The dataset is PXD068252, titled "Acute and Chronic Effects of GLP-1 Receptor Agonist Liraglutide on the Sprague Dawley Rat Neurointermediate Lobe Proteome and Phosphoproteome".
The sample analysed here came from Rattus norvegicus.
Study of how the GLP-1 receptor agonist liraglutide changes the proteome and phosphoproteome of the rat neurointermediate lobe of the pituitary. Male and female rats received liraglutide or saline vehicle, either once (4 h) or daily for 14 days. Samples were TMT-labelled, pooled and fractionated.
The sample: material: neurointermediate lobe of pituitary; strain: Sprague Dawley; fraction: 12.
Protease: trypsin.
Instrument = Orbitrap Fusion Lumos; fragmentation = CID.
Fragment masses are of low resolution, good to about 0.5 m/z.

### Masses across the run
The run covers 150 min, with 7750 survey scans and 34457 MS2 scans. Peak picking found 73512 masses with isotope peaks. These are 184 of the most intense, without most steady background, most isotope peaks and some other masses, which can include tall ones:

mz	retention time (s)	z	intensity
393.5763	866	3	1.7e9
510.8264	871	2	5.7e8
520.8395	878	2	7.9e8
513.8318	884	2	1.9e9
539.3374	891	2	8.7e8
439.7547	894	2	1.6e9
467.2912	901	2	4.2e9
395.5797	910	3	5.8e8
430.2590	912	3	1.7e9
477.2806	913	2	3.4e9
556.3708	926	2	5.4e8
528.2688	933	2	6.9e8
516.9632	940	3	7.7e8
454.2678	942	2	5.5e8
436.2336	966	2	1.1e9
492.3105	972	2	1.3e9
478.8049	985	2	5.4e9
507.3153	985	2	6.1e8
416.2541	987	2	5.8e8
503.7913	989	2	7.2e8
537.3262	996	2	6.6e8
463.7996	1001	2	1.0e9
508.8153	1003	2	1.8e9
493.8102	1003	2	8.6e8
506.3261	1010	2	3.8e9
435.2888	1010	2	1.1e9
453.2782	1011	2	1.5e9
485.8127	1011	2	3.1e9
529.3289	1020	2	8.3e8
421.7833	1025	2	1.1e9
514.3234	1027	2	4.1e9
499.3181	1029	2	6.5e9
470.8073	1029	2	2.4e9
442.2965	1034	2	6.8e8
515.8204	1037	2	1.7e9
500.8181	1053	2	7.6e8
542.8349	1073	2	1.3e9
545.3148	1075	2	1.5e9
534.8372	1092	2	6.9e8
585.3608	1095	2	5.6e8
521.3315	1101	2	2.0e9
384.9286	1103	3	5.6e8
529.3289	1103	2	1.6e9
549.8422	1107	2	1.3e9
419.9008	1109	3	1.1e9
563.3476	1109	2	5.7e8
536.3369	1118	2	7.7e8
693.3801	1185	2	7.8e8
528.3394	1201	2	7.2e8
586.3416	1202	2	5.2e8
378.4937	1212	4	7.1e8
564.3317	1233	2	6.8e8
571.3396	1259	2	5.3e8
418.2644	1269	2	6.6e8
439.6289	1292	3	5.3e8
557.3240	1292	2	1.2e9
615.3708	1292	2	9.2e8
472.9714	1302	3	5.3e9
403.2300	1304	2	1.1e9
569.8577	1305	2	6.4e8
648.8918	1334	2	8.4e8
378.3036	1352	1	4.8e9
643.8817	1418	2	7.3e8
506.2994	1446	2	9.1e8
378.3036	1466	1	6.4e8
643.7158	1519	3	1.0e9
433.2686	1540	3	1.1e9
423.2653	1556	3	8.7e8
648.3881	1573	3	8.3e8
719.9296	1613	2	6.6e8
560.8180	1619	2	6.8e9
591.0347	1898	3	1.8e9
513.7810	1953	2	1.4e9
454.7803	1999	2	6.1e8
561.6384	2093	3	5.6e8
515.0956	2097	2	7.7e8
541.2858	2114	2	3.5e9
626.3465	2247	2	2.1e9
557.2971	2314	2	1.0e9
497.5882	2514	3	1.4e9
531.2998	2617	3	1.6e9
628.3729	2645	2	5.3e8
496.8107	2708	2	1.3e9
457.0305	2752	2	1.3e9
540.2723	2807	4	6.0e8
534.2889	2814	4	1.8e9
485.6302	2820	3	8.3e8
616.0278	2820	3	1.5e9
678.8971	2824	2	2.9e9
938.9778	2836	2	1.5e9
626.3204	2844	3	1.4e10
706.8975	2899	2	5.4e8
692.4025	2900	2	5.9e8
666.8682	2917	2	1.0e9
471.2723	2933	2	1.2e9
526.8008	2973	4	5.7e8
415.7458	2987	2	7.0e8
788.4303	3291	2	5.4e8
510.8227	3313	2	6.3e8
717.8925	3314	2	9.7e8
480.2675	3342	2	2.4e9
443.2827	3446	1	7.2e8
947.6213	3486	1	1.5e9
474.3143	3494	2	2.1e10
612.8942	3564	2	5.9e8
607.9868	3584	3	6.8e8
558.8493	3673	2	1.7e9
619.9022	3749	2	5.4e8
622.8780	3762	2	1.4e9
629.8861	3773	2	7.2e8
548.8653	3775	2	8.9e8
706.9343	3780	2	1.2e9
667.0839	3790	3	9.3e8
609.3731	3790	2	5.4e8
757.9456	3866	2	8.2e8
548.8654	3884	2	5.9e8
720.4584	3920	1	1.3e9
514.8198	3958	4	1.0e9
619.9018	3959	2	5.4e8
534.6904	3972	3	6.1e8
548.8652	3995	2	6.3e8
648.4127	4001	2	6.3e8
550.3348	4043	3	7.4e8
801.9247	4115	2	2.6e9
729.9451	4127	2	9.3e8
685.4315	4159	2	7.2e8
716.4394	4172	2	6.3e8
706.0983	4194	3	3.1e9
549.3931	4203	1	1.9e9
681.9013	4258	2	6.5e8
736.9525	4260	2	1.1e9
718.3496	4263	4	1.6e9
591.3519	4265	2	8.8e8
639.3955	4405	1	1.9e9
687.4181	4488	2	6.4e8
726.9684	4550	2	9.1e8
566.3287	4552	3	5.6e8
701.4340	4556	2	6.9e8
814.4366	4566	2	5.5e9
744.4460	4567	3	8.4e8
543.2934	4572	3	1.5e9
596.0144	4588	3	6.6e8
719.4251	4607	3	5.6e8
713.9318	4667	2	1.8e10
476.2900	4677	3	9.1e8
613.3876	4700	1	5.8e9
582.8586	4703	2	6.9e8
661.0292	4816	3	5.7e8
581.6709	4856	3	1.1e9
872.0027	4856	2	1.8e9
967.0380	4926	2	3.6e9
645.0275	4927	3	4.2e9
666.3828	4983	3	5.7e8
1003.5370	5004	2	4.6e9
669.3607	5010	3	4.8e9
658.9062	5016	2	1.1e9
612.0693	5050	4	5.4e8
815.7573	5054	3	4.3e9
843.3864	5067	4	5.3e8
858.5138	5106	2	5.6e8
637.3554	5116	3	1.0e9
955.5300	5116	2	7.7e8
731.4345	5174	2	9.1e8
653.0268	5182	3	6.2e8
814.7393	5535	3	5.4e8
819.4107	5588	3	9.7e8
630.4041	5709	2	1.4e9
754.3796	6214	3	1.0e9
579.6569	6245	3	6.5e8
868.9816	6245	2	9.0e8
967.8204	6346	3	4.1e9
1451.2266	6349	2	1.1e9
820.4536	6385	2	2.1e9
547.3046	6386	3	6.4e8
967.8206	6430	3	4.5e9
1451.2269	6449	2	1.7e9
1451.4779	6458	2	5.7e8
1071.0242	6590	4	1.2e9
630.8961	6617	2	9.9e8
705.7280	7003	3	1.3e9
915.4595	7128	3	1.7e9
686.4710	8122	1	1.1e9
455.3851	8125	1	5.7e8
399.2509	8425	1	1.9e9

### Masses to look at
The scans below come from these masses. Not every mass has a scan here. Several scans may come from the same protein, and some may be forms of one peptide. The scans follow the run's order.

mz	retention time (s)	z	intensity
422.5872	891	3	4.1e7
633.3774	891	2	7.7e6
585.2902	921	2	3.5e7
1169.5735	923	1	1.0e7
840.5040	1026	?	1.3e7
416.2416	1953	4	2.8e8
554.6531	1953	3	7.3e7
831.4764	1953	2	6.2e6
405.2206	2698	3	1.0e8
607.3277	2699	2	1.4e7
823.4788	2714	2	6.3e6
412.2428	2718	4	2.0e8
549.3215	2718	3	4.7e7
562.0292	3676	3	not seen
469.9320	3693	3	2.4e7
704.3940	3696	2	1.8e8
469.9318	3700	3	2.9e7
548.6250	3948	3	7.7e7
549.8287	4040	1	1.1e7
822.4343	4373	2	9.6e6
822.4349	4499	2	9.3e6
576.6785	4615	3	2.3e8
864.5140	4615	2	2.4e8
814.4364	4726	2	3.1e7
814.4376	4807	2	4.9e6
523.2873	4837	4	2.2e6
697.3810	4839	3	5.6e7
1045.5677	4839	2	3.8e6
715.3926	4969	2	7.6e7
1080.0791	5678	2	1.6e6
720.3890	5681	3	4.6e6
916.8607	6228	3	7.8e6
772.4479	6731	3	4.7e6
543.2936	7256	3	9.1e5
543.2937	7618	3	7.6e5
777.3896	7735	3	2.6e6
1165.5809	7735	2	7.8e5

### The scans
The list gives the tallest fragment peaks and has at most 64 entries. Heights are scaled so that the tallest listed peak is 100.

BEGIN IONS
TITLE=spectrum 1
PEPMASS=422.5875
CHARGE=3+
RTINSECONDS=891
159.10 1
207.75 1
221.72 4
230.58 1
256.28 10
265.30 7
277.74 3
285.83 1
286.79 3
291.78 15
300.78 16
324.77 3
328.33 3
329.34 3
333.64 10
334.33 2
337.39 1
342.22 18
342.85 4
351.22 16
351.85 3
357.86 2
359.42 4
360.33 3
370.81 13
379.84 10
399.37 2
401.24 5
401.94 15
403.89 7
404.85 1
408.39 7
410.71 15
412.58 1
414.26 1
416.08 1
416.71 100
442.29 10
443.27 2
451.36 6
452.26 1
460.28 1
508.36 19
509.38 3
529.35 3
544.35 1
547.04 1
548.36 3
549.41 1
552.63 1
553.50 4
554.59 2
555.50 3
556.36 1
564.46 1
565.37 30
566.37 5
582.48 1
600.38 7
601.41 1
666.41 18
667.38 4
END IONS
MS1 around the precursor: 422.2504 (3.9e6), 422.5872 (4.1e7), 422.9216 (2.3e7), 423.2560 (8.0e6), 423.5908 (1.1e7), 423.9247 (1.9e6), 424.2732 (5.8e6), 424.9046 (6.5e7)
ID: [+304.2071]-HSATGGK[+304.2071]
Reliability: 99%
Source protein: MAP7 domain-containing protein 2 (Map7d2, D4A4L4)
Marked peaks: {"prec-H2O+++": 416.71, "y3+": 565.37, "y2+": 508.36, "b4-H2O++": 342.22, "y4+": 666.41, "b3++": 300.78, "b4++": 351.22, "b5-H2O++": 370.81, "b1+": 442.29, "y4++": 333.64, "b5++": 379.84, "b3+": 600.38, "b6++": 408.39, "y1+": 451.36, "y3+ 13C": 566.37, "y4+ 13C": 667.38, "b1++": 221.72, "y3-NH3+": 548.36, "y2+ 13C": 509.38, "b2+": 529.35, "b1+ 13C": 443.27, "y3-NH3+ 13C": 549.41, "y1+ 13C": 452.26, "b3+ 13C": 601.41}

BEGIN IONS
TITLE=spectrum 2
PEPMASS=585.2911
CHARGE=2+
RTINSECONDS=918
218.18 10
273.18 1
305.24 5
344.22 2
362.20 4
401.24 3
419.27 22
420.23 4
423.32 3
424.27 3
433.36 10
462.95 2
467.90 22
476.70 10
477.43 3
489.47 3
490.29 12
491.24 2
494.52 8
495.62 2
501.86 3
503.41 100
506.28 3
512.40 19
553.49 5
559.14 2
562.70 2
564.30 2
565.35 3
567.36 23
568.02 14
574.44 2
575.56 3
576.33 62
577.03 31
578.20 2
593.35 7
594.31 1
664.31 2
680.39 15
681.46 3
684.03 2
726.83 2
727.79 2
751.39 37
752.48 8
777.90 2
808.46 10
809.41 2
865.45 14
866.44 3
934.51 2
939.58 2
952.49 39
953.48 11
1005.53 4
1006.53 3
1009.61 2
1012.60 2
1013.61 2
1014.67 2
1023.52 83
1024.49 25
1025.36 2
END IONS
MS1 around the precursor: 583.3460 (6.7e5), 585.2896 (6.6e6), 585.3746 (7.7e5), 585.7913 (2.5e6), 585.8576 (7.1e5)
ID: [+304.2071]-NSSSAGGSAQ
Reliability: 99%
Source protein: Pro-opiomelanocortin (Pomc, A6HAG4)
Marked peaks: {"b9+": 1023.52, "prec-H2O++": 576.33, "b8+": 952.49, "y9+": 751.39, "b9+ 13C": 1024.49, "y5+ or b1+": 419.27, "b4+": 680.39, "b7+": 865.45, "y6+": 490.29, "b8+ 13C": 953.48, "y2+": 218.18, "b6+": 808.46, "y9+ 13C": 752.48, "b3+": 593.35, "y3+": 305.24, "y4+": 362.20, "b9-H2O+": 1005.53, "b7+ 13C": 866.44, "b2+": 506.28, "a3+": 565.35, "y5-H2O+": 401.24, "b4+ 13C": 681.46, "y4-H2O+": 344.22, "b6+ 13C": 809.41, "b8-H2O+": 934.51, "y8+": 664.31, "y6+ 13C": 491.24, "b3+ 13C": 594.31}

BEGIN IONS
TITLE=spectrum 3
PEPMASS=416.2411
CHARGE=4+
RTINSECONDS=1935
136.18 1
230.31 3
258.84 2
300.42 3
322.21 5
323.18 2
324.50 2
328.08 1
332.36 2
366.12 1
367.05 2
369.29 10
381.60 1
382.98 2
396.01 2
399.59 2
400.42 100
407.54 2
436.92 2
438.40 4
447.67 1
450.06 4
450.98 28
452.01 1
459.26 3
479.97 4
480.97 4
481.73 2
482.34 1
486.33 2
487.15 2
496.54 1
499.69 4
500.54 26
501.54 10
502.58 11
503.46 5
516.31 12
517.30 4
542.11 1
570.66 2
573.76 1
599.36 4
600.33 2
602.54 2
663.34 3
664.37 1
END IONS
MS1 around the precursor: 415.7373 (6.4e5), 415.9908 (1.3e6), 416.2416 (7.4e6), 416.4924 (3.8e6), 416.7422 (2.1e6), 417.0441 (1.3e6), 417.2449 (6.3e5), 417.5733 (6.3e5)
ID: [+304.2071]-K[+304.2071]YVM[+15.9949]GHFR
Reliability: 99%
Source protein: Pro-opiomelanocortin (Pomc, A6HAG4)
Marked peaks: {"b2++": 450.98, "b3++": 500.54, "y4+": 516.31, "b1++": 369.29, "y2+": 322.21, "y4+ 13C": 517.30, "y3+": 459.26, "y5+": 663.34, "y3++": 230.31, "y5++": 332.36, "y5+ 13C": 664.37}

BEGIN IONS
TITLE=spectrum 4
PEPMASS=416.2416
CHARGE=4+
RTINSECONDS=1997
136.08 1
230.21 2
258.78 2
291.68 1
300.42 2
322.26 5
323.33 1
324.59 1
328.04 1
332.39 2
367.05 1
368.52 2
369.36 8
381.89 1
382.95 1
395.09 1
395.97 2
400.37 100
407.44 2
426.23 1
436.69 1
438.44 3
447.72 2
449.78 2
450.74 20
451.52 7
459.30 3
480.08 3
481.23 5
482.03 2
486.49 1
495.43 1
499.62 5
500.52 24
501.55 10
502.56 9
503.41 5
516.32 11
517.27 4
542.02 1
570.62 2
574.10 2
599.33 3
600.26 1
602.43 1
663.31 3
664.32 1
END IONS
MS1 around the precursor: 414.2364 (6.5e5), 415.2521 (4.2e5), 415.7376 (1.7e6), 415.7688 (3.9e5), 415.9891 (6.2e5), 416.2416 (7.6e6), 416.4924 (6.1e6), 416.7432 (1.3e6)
Same precursor as scan 3. Shared peaks include scan 3's b1++, b2++, b3++, y2+, y3+, y4+, y5+ and y5++.
ID: [+304.2071]-K[+304.2071]YVM[+15.9949]GHFR
Reliability: 99%
Source protein: Pro-opiomelanocortin (Pomc, A6HAG4)
Marked peaks: {"b3++": 500.52, "b2++": 450.74, "y4+": 516.32, "b1++": 369.36, "y2+": 322.26, "y4+ 13C": 517.27, "y5+": 663.31, "y3+": 459.30, "y5++": 332.39, "b4++": 574.10, "y5+ 13C": 664.32}

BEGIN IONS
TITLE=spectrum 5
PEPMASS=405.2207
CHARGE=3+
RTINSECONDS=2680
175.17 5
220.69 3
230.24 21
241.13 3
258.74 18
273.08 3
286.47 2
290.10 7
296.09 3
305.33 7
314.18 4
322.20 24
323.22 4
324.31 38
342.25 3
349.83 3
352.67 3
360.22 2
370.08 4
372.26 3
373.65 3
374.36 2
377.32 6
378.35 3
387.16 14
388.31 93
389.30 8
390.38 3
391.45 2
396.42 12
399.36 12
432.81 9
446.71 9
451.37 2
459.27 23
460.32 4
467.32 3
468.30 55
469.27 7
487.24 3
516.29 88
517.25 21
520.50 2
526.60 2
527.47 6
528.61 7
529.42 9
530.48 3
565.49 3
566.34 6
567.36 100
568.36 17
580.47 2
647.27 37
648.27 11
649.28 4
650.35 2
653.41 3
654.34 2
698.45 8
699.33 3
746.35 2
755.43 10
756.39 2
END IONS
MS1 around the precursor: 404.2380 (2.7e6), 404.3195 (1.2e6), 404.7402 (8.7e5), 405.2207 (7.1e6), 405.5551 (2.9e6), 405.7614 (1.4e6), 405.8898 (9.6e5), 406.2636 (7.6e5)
Relative to scan 3, this peptide measures about 448.30 Da lighter. Recurring here: scan 3's y2+, y3+, y3++ and y4+.
ID: [+304.2071]-YVMGHFR
Reliability: 99%
Source protein: Pro-opiomelanocortin (Pomc, A6HAG4)
Marked peaks: {"b2+": 567.36, "y4+": 516.29, "b1+": 468.30, "y5++": 324.31, "y5+": 647.27, "y2+": 322.20, "y3+": 459.27, "y4+ 13C": 517.25, "y3++": 230.24, "y4++": 258.74, "b2+ 13C": 568.36, "prec-H2O+++": 399.36, "y5+ 13C": 648.27, "b4+": 755.43, "b5++": 446.71, "b3+": 698.45, "b1+ 13C": 469.27, "y1+": 175.17, "y3+ 13C": 460.32, "b3+ 13C": 699.33, "b4+ 13C": 756.39, "y6+": 746.35}

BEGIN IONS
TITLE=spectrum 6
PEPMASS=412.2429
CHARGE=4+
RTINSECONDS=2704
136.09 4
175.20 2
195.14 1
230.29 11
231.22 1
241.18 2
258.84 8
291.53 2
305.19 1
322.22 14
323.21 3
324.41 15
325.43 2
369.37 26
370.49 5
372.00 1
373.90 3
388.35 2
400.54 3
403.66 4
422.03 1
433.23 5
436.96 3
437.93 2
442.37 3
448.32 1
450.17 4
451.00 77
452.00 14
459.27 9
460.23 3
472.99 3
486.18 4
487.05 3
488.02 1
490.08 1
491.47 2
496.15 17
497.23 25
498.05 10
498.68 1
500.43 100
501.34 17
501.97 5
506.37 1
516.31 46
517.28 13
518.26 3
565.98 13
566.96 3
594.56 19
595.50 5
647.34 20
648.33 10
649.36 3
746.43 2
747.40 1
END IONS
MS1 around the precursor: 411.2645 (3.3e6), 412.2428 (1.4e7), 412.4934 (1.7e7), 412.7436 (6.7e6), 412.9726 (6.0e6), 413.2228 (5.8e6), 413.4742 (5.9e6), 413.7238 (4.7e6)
Compared with scan 3, this peptide measures about 15.99 Da lighter. Recurring here: that scan's b1++, b2++, b3++, y2+, y3+, y3++ and y4+. Shifted by that mass, divided by the ion's charge: that scan's y5+ to 647.34, y5++ to 324.41.
ID: [+304.2071]-K[+304.2071]YVMGHFR
Reliability: 99%
Source protein: Pro-opiomelanocortin (Pomc, A6HAG4)
Marked peaks: {"b3++": 500.43, "b2++": 451.00, "y4+": 516.31, "b1++": 369.37, "y5+": 647.34, "b5++": 594.56, "y5++": 324.41, "y2+": 322.22, "y4+ 13C": 517.28, "b4++": 565.98, "y3++": 230.29, "y5+ 13C": 648.33, "y3+": 459.27, "y4++": 258.84, "imm Y": 136.09, "y3+ 13C": 460.23, "y6++": 373.90, "y6+": 746.43, "y6+ 13C": 747.40}

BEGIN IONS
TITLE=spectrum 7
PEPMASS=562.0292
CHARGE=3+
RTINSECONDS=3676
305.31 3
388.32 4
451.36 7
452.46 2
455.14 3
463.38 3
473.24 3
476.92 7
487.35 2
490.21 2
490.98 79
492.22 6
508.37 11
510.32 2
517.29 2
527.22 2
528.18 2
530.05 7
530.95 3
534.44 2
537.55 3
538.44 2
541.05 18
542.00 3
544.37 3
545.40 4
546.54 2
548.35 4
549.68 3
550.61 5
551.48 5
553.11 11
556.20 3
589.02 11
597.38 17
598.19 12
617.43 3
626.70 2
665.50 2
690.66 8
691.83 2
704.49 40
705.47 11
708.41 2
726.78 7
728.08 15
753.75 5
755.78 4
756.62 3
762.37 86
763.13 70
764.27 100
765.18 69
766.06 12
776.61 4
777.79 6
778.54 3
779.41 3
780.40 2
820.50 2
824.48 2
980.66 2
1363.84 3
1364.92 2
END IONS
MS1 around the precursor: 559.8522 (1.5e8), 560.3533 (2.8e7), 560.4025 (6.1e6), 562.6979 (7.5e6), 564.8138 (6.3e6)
ID: [+304.2071]-WGK[+304.2071]PVGK[+304.2071]
Reliability: 95%
Source protein: Pro-opiomelanocortin (Pomc, A6HAG4)
Marked peaks: {"b3++": 490.98, "y4+": 704.49, "y6++": 597.38, "y4+ 13C": 705.47, "b5++": 589.02, "y2+": 508.37, "y1+": 451.36, "b2+": 548.35, "b6++": 617.43, "prec-H2O+++": 556.20, "a1+": 463.38, "b3+": 980.66, "y1+ 13C": 452.46}

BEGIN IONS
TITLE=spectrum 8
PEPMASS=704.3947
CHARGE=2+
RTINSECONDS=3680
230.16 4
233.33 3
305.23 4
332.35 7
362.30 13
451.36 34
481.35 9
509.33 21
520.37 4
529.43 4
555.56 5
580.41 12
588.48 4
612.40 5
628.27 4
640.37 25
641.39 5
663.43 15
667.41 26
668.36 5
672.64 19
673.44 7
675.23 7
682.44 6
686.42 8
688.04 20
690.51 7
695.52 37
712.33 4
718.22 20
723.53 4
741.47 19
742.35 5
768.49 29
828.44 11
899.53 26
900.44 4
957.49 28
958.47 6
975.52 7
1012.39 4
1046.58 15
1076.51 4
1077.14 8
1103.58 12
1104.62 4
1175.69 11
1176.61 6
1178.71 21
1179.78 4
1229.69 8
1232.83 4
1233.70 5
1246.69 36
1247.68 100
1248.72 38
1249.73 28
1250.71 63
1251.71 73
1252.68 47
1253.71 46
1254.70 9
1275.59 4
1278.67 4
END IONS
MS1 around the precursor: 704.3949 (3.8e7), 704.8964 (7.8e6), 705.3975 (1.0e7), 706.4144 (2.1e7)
ID: [+304.2071]-GFMTSEK[+304.2071]
Reliability: 99%
Source protein: Pro-opiomelanocortin (Pomc, A6HAG4)
Marked peaks: {"prec-H2O++": 695.52, "y1+": 451.36, "y4+": 768.49, "b6+": 957.49, "y5+": 899.53, "y3+": 667.41, "b3+": 640.37, "b2+": 509.33, "b4+": 741.47, "y6+": 1046.58, "b1+": 362.30, "y2+": 580.41, "b5+": 828.44, "a2+": 481.35, "b6+ 13C": 958.47, "y3+ 13C": 668.36, "b3+ 13C": 641.39, "a3+": 612.40, "b4+ 13C": 742.35, "b4-H2O+": 723.53, "y5+ 13C": 900.44}

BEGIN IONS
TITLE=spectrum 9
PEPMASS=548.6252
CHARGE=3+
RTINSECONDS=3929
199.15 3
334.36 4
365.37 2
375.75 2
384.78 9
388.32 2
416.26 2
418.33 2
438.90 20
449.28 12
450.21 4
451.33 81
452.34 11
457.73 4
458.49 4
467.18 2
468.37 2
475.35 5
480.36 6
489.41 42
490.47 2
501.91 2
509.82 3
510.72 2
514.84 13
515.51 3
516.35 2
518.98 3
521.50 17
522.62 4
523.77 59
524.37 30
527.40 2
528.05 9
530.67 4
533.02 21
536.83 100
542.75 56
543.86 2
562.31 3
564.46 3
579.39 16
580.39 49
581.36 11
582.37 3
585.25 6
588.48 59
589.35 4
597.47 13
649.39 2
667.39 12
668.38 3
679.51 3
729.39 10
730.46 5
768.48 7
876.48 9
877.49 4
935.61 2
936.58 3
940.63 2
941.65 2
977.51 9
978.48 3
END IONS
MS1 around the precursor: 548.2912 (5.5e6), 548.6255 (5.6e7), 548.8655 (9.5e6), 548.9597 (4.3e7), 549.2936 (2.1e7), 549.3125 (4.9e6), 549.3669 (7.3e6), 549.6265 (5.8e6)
Relative to scan 8, the neutral mass is about 236.08 Da heavier. Recurring here: scan 8's y1+, y2+, y3+ and y4+. Shifted by that mass: that scan's b3+ to 876.48 (b5+ here), b4+ to 977.51 (b6+ here).
ID: [+304.2071]-YGGFM[+15.9949]TSEK[+304.2071]
Reliability: 99%
Source protein: Pro-opiomelanocortin (Pomc, A6HAG4)
Marked peaks: {"y1+": 451.33, "b7-H2O++": 523.77, "b8-H2O++ or y8++": 588.48, "prec-H2O+++": 542.75, "y2+": 580.39, "b6++": 489.41, "b7++": 533.02, "b5++": 438.90, "b8++": 597.47, "y5-H2O++": 449.28, "y3+": 667.39, "y1+ 13C": 452.34, "y2+ 13C": 581.36, "b4+": 729.39, "y4++": 384.78, "b6+": 977.51, "b5+": 876.48, "y4+": 768.48, "b4+ 13C": 730.46, "b5+ 13C": 877.49, "y3++": 334.36, "b6+ 13C": 978.48, "y3+ 13C": 668.38, "y3-H2O+": 649.39}

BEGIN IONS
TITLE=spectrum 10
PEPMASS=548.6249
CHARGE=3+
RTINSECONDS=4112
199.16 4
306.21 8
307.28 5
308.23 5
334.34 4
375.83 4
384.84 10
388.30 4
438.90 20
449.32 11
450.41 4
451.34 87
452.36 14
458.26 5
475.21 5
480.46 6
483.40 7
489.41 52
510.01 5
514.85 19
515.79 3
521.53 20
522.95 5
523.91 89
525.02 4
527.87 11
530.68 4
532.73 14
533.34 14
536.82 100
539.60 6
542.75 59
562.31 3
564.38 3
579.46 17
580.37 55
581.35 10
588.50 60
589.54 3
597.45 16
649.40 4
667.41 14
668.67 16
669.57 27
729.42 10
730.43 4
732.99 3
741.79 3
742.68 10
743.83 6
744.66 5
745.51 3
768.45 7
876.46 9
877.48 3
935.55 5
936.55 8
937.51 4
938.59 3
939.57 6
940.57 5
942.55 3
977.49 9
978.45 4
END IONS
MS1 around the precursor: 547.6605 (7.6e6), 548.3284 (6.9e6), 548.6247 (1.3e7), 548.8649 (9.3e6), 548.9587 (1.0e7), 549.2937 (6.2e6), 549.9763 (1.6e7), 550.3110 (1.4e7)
The same precursor as scan 9, but 3 min later. Shared peaks include scan 9's b6++, b7++, b8++, y1+, y2+, y3+, y4+ and y4++.
ID: [+304.2071]-YGGFM[+15.9949]TSEK[+304.2071]
Reliability: 99%
Source protein: Pro-opiomelanocortin (Pomc, A6HAG4)
Marked peaks: {"b7-H2O++": 523.91, "y1+": 451.34, "b8-H2O++ or y8++": 588.50, "prec-H2O+++": 542.75, "y2+": 580.37, "b6++": 489.41, "b5++": 438.90, "b8++": 597.45, "b7++": 532.73, "y3+": 667.41, "y1+ 13C": 452.36, "y5-H2O++": 449.32, "b4+": 729.42, "y4++": 384.84, "y2+ 13C": 581.35, "b5+": 876.46, "b6+": 977.49, "y4+": 768.45, "y5++": 458.26, "b6+ 13C": 978.45, "b4+ 13C": 730.43, "y3-H2O+": 649.40, "b5+ 13C": 877.48, "b3-H2O+": 564.38}

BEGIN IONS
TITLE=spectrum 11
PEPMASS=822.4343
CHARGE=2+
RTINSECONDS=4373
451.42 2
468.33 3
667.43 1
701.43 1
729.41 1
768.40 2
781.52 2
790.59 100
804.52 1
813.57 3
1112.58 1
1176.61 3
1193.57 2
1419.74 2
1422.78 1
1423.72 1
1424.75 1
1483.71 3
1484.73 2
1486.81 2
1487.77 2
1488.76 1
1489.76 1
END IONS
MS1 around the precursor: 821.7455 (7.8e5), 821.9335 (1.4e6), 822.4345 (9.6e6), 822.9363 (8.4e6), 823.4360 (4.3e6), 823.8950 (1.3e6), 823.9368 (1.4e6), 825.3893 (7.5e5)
The same neutral mass as scan 9, at another charge, but 7 min later. Recurring here: that scan's b4+, y1+ and y3+.
ID: [+304.2071]-YGGFM[+15.9949]TSEK[+304.2071]
Reliability: 90%
Source protein: Pro-opiomelanocortin (Pomc, A6HAG4)
Marked peaks: {"prec-H2O++": 813.57, "y8+": 1176.61, "b1+": 468.33, "y1+": 451.42, "b8+": 1193.57, "b4+": 729.41, "y3+": 667.43}

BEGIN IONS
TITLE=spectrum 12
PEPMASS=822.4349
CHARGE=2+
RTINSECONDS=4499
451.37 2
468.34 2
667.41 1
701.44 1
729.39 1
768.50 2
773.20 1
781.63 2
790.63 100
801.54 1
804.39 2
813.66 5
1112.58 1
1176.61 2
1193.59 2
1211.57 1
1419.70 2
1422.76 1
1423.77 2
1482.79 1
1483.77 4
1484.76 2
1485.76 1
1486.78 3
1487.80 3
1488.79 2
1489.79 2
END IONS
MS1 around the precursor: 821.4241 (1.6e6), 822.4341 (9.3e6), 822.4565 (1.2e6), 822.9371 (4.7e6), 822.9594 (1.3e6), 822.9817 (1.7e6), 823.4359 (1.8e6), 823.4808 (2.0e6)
Same precursor as scan 11, but 2 min later. The peaks in common include that scan's b1+, b4+, b8+, y1+, y3+ and y8+.
ID: [+304.2071]-YGGFM[+15.9949]TSEK[+304.2071]
Reliability: 90%
Source protein: Pro-opiomelanocortin (Pomc, A6HAG4)
Marked peaks: {"prec-H2O++": 813.66, "y1+": 451.37, "y8+": 1176.61, "y4+": 768.50, "b1+": 468.34, "b8+": 1193.59, "y3+": 667.41, "b4+": 729.39}

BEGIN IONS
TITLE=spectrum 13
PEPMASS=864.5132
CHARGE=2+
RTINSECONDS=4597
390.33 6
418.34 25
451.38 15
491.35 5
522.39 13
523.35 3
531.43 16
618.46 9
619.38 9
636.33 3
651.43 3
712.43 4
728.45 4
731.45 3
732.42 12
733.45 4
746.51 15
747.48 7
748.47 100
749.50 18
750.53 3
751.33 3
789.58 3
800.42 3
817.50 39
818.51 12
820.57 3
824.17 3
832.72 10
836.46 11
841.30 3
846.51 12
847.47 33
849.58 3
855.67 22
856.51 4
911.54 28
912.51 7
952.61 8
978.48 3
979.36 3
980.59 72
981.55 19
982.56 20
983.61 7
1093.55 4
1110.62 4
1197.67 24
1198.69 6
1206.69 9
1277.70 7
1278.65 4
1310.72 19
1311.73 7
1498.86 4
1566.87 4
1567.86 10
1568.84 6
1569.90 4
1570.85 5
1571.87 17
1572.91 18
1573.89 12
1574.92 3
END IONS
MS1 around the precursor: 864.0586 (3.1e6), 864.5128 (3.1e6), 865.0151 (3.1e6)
ID: [+304.2071]-IISQAYPEAK[+304.2071]
Reliability: 99%
Source protein: Prolactin (Prl, P01237)
Marked peaks: {"y4+": 748.47, "b6+": 980.59, "b5+": 817.50, "y5+": 911.54, "b1+": 418.34, "y8+": 1197.67, "prec-H2O++": 855.67, "y6+": 982.56, "y9+": 1310.72, "b6+ 13C": 981.55, "y4+ 13C": 749.50, "b2+": 531.43, "b4+": 746.51, "y1+": 451.38, "y2+": 522.39, "b5+ 13C": 818.51, "b8+": 1206.69, "b3+": 618.46, "a6+": 952.61, "b4+ 13C": 747.48, "b9+": 1277.70, "y5+ 13C": 912.51, "y9+ 13C": 1311.73, "y6+ 13C": 983.61, "a1+": 390.33, "y8+ 13C": 1198.69, "b9+ 13C": 1278.65, "y7-NH3+": 1093.55, "y7+": 1110.62, "b4-H2O+": 728.45, "b5-NH3+": 800.42, "y3+": 651.43, "a5+": 789.58, "y4-NH3+": 731.45, "y2+ 13C": 523.35}

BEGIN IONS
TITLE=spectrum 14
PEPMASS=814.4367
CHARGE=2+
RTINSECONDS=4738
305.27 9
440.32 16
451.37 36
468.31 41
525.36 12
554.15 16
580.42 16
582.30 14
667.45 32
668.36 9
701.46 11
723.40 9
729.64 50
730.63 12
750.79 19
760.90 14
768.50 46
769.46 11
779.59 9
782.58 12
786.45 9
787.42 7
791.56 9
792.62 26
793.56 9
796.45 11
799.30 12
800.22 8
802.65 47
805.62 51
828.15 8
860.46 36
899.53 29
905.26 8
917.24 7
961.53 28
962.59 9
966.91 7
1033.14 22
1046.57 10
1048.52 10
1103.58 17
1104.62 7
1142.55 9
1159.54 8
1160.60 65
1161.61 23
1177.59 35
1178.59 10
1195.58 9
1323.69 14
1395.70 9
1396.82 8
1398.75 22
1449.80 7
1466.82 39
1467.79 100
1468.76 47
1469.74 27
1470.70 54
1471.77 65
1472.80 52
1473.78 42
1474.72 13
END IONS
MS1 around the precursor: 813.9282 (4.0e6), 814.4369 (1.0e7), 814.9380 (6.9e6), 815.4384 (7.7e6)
Against scan 10, this peptide measures about 15.99 Da lighter. The peaks in common include scan 10's y1+, y2+, y3+ and y4+. Shifted by that mass: scan 10's b5+ to 860.46, b6+ to 961.53.
ID: [+304.2071]-YGGFMTSEK[+304.2071]
Reliability: 99%
Source protein: Pro-opiomelanocortin (Pomc, A6HAG4)
Marked peaks: {"y8+": 1160.60, "prec-H2O++": 805.62, "y4+": 768.50, "b1+": 468.31, "y1+": 451.37, "b5+": 860.46, "b8+": 1177.59, "y3+": 667.45, "y5+": 899.53, "b6+": 961.53, "y8+ 13C": 1161.61, "y7+": 1103.58, "y2+": 580.42, "a1+": 440.32, "b3+": 582.30, "b2+": 525.36, "a4+": 701.46, "y4+ 13C": 769.46, "y6+": 1046.57, "b8+ 13C": 1178.59, "b7+": 1048.52, "b6+ 13C": 962.59, "y3+ 13C": 668.36, "b8-H2O+": 1159.54, "y7+ 13C": 1104.62}

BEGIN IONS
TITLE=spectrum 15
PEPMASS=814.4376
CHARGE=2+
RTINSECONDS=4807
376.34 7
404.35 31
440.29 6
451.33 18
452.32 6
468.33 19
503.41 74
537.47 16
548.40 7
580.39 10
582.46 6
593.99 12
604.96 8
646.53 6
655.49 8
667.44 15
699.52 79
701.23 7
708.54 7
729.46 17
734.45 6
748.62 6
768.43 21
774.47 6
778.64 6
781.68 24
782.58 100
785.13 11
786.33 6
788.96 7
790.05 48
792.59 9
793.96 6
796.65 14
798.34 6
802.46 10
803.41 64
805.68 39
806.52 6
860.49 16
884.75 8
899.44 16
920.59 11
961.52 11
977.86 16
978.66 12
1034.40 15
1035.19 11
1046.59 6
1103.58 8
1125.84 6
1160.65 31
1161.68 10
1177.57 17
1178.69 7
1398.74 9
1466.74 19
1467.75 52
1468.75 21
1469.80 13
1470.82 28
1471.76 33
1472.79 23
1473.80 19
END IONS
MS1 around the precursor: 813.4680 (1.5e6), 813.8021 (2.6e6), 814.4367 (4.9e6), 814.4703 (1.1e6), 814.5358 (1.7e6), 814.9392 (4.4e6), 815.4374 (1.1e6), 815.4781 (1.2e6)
The same precursor as scan 14. Recurring here: that scan's y1+, y2+, y3+, y4+, y5+, y6+, y7+ and y8+.
ID: [+304.2071]-YGGFMTSEK[+304.2071]
Reliability: 99%
Source protein: Pro-opiomelanocortin (Pomc, A6HAG4)
Marked peaks: {"prec-H2O++": 805.68, "y8+": 1160.65, "y4+": 768.43, "b1+": 468.33, "y1+": 451.33, "b4+": 729.46, "b8+": 1177.57, "y5+": 899.44, "b5+": 860.49, "y3+": 667.44, "b6+": 961.52, "y2+": 580.39, "y8+ 13C": 1161.68, "y7+": 1103.58, "b8+ 13C": 1178.69, "a1+": 440.29, "b3+": 582.46, "y6+": 1046.59, "y1+ 13C": 452.32}

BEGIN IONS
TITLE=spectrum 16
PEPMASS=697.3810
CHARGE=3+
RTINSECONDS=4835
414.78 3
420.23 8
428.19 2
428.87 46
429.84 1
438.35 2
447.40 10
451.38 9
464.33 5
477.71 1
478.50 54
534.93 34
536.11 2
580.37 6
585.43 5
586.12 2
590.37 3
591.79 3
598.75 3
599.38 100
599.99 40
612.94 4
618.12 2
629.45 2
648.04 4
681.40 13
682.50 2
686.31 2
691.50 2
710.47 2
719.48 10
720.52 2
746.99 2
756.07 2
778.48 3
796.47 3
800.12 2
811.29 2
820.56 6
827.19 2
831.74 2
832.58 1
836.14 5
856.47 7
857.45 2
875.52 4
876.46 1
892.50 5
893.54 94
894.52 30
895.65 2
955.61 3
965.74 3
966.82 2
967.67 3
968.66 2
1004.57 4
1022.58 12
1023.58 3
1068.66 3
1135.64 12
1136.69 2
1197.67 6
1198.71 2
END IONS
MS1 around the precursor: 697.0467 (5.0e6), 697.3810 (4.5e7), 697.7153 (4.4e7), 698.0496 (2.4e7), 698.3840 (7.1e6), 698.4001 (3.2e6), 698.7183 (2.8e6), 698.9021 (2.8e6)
ID: [+304.2071]-DGLEHVLEPDTEK[+304.2071]
Reliability: 99%
Source protein: Pro-opiomelanocortin (Pomc, A6HAG4)
Marked peaks: {"b8++": 599.38, "y5+": 893.54, "b6++": 478.50, "b5++": 428.87, "b7++": 534.93, "y5+ 13C": 894.52, "y3+": 681.40, "y6+": 1022.58, "y7+": 1135.64, "y5++": 447.40, "b4+": 719.48, "y1+": 451.38, "b1+": 420.23, "b5+": 856.47, "b12++": 820.56, "y2+": 580.37, "b8+": 1197.67, "y12++": 836.14, "b9++": 648.04, "y6-H2O+": 1004.57, "y5-H2O+": 875.52, "y4+": 796.47, "b3+": 590.37, "y6+ 13C": 1023.58, "b6+": 955.61, "y4-H2O+": 778.48, "b7+": 1068.66, "b4+ 13C": 720.52, "y8++": 618.12, "b11++": 756.07, "y3+ 13C": 682.50, "y7+ 13C": 1136.69, "b5+ 13C": 857.45, "b8+ 13C": 1198.71, "y5-H2O+ 13C": 876.46}

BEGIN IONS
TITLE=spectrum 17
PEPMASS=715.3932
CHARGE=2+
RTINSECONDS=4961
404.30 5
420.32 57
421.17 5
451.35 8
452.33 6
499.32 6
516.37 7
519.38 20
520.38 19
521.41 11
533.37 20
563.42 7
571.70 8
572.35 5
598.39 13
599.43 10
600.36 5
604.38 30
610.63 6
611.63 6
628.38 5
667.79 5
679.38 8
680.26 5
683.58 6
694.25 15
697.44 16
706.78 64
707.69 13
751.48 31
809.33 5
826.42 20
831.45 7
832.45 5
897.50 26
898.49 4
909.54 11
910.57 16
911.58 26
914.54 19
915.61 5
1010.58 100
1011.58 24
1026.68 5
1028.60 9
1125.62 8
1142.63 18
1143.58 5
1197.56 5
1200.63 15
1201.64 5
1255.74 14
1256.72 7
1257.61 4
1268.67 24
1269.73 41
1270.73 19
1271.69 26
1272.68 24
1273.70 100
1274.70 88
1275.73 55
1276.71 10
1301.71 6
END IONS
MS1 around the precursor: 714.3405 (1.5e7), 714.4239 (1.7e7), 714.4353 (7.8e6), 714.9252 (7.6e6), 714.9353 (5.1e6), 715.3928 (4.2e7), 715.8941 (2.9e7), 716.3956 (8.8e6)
ID: [+304.2071]-DLAFYNNIR
Reliability: 99%
Source protein: Prolactin (Prl, P01237)
Marked peaks: {"y8+": 1010.58, "prec-H2O++": 706.78, "b1+": 420.32, "b4+": 751.48, "b3+": 604.38, "y7+": 897.50, "b2+": 533.37, "y6+": 826.42, "b5+": 914.54, "b7+": 1142.63, "b8+": 1255.74, "b6+": 1028.60, "y5+": 679.38, "b7-NH3+": 1125.62, "b8+ 13C": 1256.72, "y4+": 516.37, "y4-NH3+": 499.32, "b1+ 13C": 421.17, "b7+ 13C": 1143.58, "b5+ 13C": 915.61, "y7+ 13C": 898.49}

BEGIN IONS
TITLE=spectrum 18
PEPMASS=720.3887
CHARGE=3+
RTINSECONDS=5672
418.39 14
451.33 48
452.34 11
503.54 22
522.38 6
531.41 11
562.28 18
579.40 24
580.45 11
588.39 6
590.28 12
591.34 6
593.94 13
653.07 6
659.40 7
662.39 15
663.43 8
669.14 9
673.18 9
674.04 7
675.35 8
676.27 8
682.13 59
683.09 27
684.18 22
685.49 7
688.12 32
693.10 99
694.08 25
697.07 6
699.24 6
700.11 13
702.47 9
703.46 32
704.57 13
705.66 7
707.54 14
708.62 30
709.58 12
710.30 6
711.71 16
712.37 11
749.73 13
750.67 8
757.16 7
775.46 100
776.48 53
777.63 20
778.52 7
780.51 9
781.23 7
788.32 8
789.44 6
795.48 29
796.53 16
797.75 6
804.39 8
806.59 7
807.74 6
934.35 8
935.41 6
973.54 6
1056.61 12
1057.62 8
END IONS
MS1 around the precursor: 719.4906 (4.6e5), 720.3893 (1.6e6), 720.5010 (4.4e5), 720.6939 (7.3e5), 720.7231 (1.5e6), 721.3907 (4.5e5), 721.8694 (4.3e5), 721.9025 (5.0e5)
ID: [+304.2071]-DEILPTT[+79.9663]PISEQK[+304.2071]
Reliability: 90%
Source protein: Small ribosomal subunit protein uS3 (Rps3, P62909)
Marked peaks: {"b4+": 775.46, "y9++": 693.10, "b4+ 13C": 776.48, "y1+": 451.33, "prec-H3PO4+++": 688.12, "y3+": 708.62, "y4+": 795.48, "y2+": 579.40, "y6++": 503.54, "y4+ 13C": 796.53, "b3+": 662.39, "y10++": 749.73, "y7++": 593.94, "y3+ 13C": 709.58, "b7-H3PO4+": 1056.61, "y2+ 13C": 580.45, "y1+ 13C": 452.34, "b7-H3PO4+ 13C": 1057.62, "b3+ 13C": 663.43, "y11-H3PO4++": 757.16, "b6+": 973.54}

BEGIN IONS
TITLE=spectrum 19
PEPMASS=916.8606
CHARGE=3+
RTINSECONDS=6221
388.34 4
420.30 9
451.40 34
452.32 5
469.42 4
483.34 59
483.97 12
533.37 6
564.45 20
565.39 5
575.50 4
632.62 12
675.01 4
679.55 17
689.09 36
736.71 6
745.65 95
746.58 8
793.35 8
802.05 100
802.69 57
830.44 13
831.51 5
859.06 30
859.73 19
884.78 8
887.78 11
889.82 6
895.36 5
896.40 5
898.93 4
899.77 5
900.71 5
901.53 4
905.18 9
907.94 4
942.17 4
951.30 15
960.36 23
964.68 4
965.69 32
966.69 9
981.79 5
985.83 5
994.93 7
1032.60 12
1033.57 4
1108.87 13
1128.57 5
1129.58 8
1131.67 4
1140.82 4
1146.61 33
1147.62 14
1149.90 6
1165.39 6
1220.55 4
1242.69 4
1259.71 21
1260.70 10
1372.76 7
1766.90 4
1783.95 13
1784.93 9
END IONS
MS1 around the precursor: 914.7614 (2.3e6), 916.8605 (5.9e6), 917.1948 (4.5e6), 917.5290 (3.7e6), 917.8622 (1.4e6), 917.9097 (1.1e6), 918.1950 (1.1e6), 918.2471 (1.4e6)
ID: [+304.2071]-DLK[+304.2071]PSNLLLNTTC[+47.9847]DLK[+304.2071]
Reliability: 45%
Lower-ranked matches: [+304.2071]-DLK[+304.2071]PSNLLINTTC[+47.9847]DLK[+304.2071] (confidence 45%)
The I/L forms fit the peaks equally well.
Source protein: Mitogen-activated protein kinase 1 (Mapk1, P63086) (or a close relative)
Marked peaks, assuming the first: {"b9++": 802.05, "b8++": 745.65, "b3++": 483.34, "b7++": 689.09, "y1+": 451.40, "y7+": 1146.61, "b3+": 965.69, "b10++": 859.06, "b12++": 960.36, "y8+": 1259.71, "y2+": 564.45, "y3+": 679.55, "b12-H2O++": 951.30, "y7+ 13C": 1147.62, "y4+": 830.44, "y13+": 1783.95, "y14++": 1108.87, "b6++": 632.62, "y6+": 1032.60, "y8+ 13C": 1260.70, "y13+ 13C": 1784.93, "b3+ 13C": 966.69, "b1+": 420.30, "y7-NH3+": 1129.58, "y9+": 1372.76, "b2+": 533.37, "y15++": 1165.39, "b8-H2O++": 736.71, "y1+ 13C": 452.32, "b11-H2O++": 900.71, "y4+ 13C": 831.51, "y2+ 13C": 565.39, "y7-H2O+": 1128.57, "y8-NH3+": 1242.69, "b5++": 575.50, "y6+ 13C": 1033.57, "b15-H2O++": 1140.82, "b5-H2O+": 1131.67}

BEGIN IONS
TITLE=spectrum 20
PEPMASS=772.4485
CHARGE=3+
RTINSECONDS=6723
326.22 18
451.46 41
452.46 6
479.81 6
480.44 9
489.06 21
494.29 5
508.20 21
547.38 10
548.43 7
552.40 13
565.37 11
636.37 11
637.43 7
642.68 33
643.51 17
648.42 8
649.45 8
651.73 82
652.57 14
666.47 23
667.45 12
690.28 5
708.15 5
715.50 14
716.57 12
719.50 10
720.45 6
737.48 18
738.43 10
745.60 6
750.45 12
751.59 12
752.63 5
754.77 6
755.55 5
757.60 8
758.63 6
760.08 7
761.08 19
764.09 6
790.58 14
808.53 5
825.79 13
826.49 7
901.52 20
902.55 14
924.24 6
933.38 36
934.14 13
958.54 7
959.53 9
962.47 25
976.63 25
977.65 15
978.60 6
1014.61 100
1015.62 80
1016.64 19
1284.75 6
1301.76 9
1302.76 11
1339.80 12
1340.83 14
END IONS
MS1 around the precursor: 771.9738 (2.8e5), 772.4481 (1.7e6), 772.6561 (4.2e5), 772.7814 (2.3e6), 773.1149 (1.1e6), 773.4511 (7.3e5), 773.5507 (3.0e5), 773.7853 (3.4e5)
ID: [+304.2071]-EIPAWIPLDPAAANTK[+304.2071]
Reliability: 99%
Source protein: Zinc-alpha-2-glycoprotein (Azgp1, Q63678)
Marked peaks: {"b6+": 1014.61, "y10++": 651.73, "b6+ 13C": 1015.62, "y1+": 451.46, "b15++": 933.38, "y7+": 976.63, "y3+": 666.47, "y7++": 489.06, "b5+": 901.52, "y4+": 737.48, "y7+ 13C": 977.65, "b5+ 13C": 902.55, "b4+": 715.50, "y2+": 552.40, "b13++": 825.79, "y3+ 13C": 667.45, "b9+": 1339.80, "y4+ 13C": 738.43, "b2+": 547.38, "y10+": 1301.76, "y7-NH3+": 959.53, "y3-H2O+": 648.42, "y7-H2O+": 958.54, "b11-H2O++": 745.60, "b11++": 754.77, "y10-NH3+": 1284.75, "b15-H2O++": 924.24, "y1+ 13C": 452.46, "y11++": 708.15, "y5+": 808.53}

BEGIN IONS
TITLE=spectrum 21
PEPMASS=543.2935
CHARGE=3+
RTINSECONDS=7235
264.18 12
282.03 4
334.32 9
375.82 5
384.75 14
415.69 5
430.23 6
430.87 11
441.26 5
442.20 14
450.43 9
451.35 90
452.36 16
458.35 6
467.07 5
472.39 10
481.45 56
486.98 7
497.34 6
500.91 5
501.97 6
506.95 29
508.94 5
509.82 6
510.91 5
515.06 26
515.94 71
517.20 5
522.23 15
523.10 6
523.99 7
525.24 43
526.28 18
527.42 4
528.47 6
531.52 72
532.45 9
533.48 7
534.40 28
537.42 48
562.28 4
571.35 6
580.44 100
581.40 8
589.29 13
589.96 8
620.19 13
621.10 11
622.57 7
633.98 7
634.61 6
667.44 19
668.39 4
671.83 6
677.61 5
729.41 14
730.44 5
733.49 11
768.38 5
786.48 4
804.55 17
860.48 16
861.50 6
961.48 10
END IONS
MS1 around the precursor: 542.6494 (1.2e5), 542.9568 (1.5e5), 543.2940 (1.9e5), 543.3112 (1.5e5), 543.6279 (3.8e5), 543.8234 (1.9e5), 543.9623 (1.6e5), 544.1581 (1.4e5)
The same neutral mass as scan 14, at another charge, but 42 min later. Shared peaks include scan 14's b5+, b6+, y1+, y2+, y3+ and y4+.
ID: [+304.2071]-YGGFMTSEK[+304.2071]
Reliability: 99%
Source protein: Pro-opiomelanocortin (Pomc, A6HAG4)
Marked peaks: {"y2+": 580.44, "y1+": 451.35, "b7-H2O++": 515.94, "b6++": 481.45, "prec-H2O+++": 537.42, "b2+ or b7++": 525.24, "y3+": 667.44, "b5+": 860.48, "y1+ 13C": 452.36, "y4++": 384.75, "b4+": 729.41, "b8++": 589.29, "b5++": 430.87, "b6+": 961.48, "b6-H2O++": 472.39, "y5++": 450.43, "y3++": 334.32, "y2+ 13C": 581.40, "y6++": 523.99, "b5+ 13C": 861.50, "a2+": 497.34, "y4+": 768.38, "b4+ 13C": 730.44, "y3+ 13C": 668.39}

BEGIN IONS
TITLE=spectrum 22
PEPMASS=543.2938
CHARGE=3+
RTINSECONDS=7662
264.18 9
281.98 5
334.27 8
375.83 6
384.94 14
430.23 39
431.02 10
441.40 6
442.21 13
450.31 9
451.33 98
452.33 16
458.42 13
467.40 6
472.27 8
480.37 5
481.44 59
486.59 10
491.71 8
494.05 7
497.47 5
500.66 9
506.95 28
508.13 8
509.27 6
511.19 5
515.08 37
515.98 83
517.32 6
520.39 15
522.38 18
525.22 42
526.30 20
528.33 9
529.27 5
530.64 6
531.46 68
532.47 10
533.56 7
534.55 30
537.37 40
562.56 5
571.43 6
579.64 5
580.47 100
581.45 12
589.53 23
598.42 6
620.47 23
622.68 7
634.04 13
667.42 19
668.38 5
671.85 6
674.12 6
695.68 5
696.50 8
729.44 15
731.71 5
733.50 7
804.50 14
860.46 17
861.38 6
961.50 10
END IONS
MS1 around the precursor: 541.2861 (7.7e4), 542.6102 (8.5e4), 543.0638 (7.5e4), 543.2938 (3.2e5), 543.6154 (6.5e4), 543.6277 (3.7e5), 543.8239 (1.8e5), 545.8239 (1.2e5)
Same neutral mass as scan 14, at another charge, but 49 min later. Shared peaks include that scan's b5+, b6+, y1+, y2+ and y3+.
ID: [+304.2071]-YGGFMTSEK[+304.2071]
Reliability: 99%
Source protein: Pro-opiomelanocortin (Pomc, A6HAG4)
Marked peaks: {"y2+": 580.47, "y1+": 451.33, "b7-H2O++": 515.98, "b6++": 481.44, "b2+ or b7++": 525.22, "prec-H2O+++": 537.37, "b8++": 589.53, "y3+": 667.42, "b5+": 860.46, "y1+ 13C": 452.33, "b4+": 729.44, "y4++": 384.94, "y2+ 13C": 581.45, "b6+": 961.50, "y5++": 450.31, "b6-H2O++": 472.27, "y3++": 334.27, "b5+ 13C": 861.38, "y3+ 13C": 668.38}

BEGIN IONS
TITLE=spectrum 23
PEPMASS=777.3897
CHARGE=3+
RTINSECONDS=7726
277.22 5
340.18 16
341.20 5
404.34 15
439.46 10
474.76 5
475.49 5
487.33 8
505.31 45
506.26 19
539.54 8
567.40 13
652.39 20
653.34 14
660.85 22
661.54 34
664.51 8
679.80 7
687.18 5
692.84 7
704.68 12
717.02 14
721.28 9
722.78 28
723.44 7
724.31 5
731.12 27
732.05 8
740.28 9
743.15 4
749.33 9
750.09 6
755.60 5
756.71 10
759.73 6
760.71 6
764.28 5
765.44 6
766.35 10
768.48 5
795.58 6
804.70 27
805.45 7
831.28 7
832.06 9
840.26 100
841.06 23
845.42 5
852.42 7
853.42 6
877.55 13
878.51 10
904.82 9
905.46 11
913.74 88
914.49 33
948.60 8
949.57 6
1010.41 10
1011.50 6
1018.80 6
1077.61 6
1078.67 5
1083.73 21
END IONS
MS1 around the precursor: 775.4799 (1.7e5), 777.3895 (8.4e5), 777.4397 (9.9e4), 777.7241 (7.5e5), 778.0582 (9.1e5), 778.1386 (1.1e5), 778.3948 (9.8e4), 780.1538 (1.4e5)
ID: [+304.2071]-VYPNVAENESAEAFPLEF
Reliability: 99%
Source protein: Pro-opiomelanocortin (Pomc, A6HAG4)
Marked peaks: {"b13++": 840.26, "b14++": 913.74, "y4+": 505.31, "b11-H2O++": 731.12, "b12++": 804.70, "b9++": 660.85, "y5+": 652.39, "y4+ 13C": 506.26, "b1+": 404.34, "b5+": 877.55, "b2+": 567.40, "b10++": 704.68, "y8-H2O+": 905.46, "y9+": 1010.41, "b5++": 439.46, "b11++": 740.28, "b3+": 664.51, "b6+": 948.60, "y4-H2O+": 487.33, "y6+": 723.44, "y7+": 852.42, "y9+ 13C": 1011.50, "b7+": 1077.61, "b16++": 1018.80, "b6+ 13C": 949.57, "b12-H2O++": 795.58, "b7+ 13C": 1078.67, "y2-H2O+": 277.22}

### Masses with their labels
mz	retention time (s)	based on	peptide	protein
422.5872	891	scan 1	[+304.2071]-HSATGGK[+304.2071]	Map7d2
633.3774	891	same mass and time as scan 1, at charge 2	[+304.2071]-HSATGGK[+304.2071]	Map7d2
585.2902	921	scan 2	[+304.2071]-NSSSAGGSAQ	Pomc
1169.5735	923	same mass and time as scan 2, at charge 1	[+304.2071]-NSSSAGGSAQ	Pomc
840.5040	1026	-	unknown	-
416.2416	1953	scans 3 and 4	[+304.2071]-K[+304.2071]YVM[+15.9949]GHFR	Pomc
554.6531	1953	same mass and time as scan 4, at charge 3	[+304.2071]-K[+304.2071]YVM[+15.9949]GHFR	Pomc
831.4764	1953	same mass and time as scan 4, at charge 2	[+304.2071]-K[+304.2071]YVM[+15.9949]GHFR	Pomc
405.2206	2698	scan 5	[+304.2071]-YVMGHFR	Pomc
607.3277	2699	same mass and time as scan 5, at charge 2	[+304.2071]-YVMGHFR	Pomc
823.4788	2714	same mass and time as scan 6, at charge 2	[+304.2071]-K[+304.2071]YVMGHFR	Pomc
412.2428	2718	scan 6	[+304.2071]-K[+304.2071]YVMGHFR	Pomc
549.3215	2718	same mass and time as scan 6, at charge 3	[+304.2071]-K[+304.2071]YVMGHFR	Pomc
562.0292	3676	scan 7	[+304.2071]-WGK[+304.2071]PVGK[+304.2071]	Pomc
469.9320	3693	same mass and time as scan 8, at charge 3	[+304.2071]-GFMTSEK[+304.2071]	Pomc
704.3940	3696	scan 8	[+304.2071]-GFMTSEK[+304.2071]	Pomc
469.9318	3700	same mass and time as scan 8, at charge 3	[+304.2071]-GFMTSEK[+304.2071]	Pomc
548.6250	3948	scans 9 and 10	[+304.2071]-YGGFM[+15.9949]TSEK[+304.2071]	Pomc
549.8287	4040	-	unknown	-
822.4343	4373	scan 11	[+304.2071]-YGGFM[+15.9949]TSEK[+304.2071]	Pomc
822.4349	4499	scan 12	[+304.2071]-YGGFM[+15.9949]TSEK[+304.2071]	Pomc
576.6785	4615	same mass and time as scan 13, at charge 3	[+304.2071]-IISQAYPEAK[+304.2071]	Prl
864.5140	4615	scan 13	[+304.2071]-IISQAYPEAK[+304.2071]	Prl
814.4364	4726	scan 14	[+304.2071]-YGGFMTSEK[+304.2071]	Pomc
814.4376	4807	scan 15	[+304.2071]-YGGFMTSEK[+304.2071]	Pomc
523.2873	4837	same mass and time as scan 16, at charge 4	[+304.2071]-DGLEHVLEPDTEK[+304.2071]	Pomc
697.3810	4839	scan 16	[+304.2071]-DGLEHVLEPDTEK[+304.2071]	Pomc
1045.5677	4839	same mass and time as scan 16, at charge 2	[+304.2071]-DGLEHVLEPDTEK[+304.2071]	Pomc
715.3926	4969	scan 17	[+304.2071]-DLAFYNNIR	Prl
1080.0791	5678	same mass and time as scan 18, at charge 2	[+304.2071]-DEILPTT[+79.9663]PISEQK[+304.2071]	Rps3
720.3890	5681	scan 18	[+304.2071]-DEILPTT[+79.9663]PISEQK[+304.2071]	Rps3
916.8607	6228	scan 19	[+304.2071]-DLK[+304.2071]PSNLLLNTTC[+47.9847]DLK[+304.2071] (I or L uncertain)	Mapk1 (or a close relative)
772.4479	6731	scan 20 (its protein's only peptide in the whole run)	[+304.2071]-EIPAWIPLDPAAANTK[+304.2071]	Azgp1 (rests on one peptide)
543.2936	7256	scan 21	[+304.2071]-YGGFMTSEK[+304.2071]	Pomc
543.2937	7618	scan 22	[+304.2071]-YGGFMTSEK[+304.2071]	Pomc
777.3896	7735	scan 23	[+304.2071]-VYPNVAENESAEAFPLEF	Pomc
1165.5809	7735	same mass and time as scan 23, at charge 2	[+304.2071]-VYPNVAENESAEAFPLEF	Pomc

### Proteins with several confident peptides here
- Scans 2, 3, 4, 5, 6, 7, 8, 9, 10, 11, 12, 14, 15, 16, 21, 22 and 23: 8 peptides of Pro-opiomelanocortin (Pomc, A6HAG4). These scans cover residues 107-114, 122-131, 163-169, 176-193, 203-215 and 236-244 of its 266 residues.
- Scans 13 and 17: 2 peptides of Prolactin (Prl, P01237). These scans cover residues 160-169 and 192-200 of its 226 residues.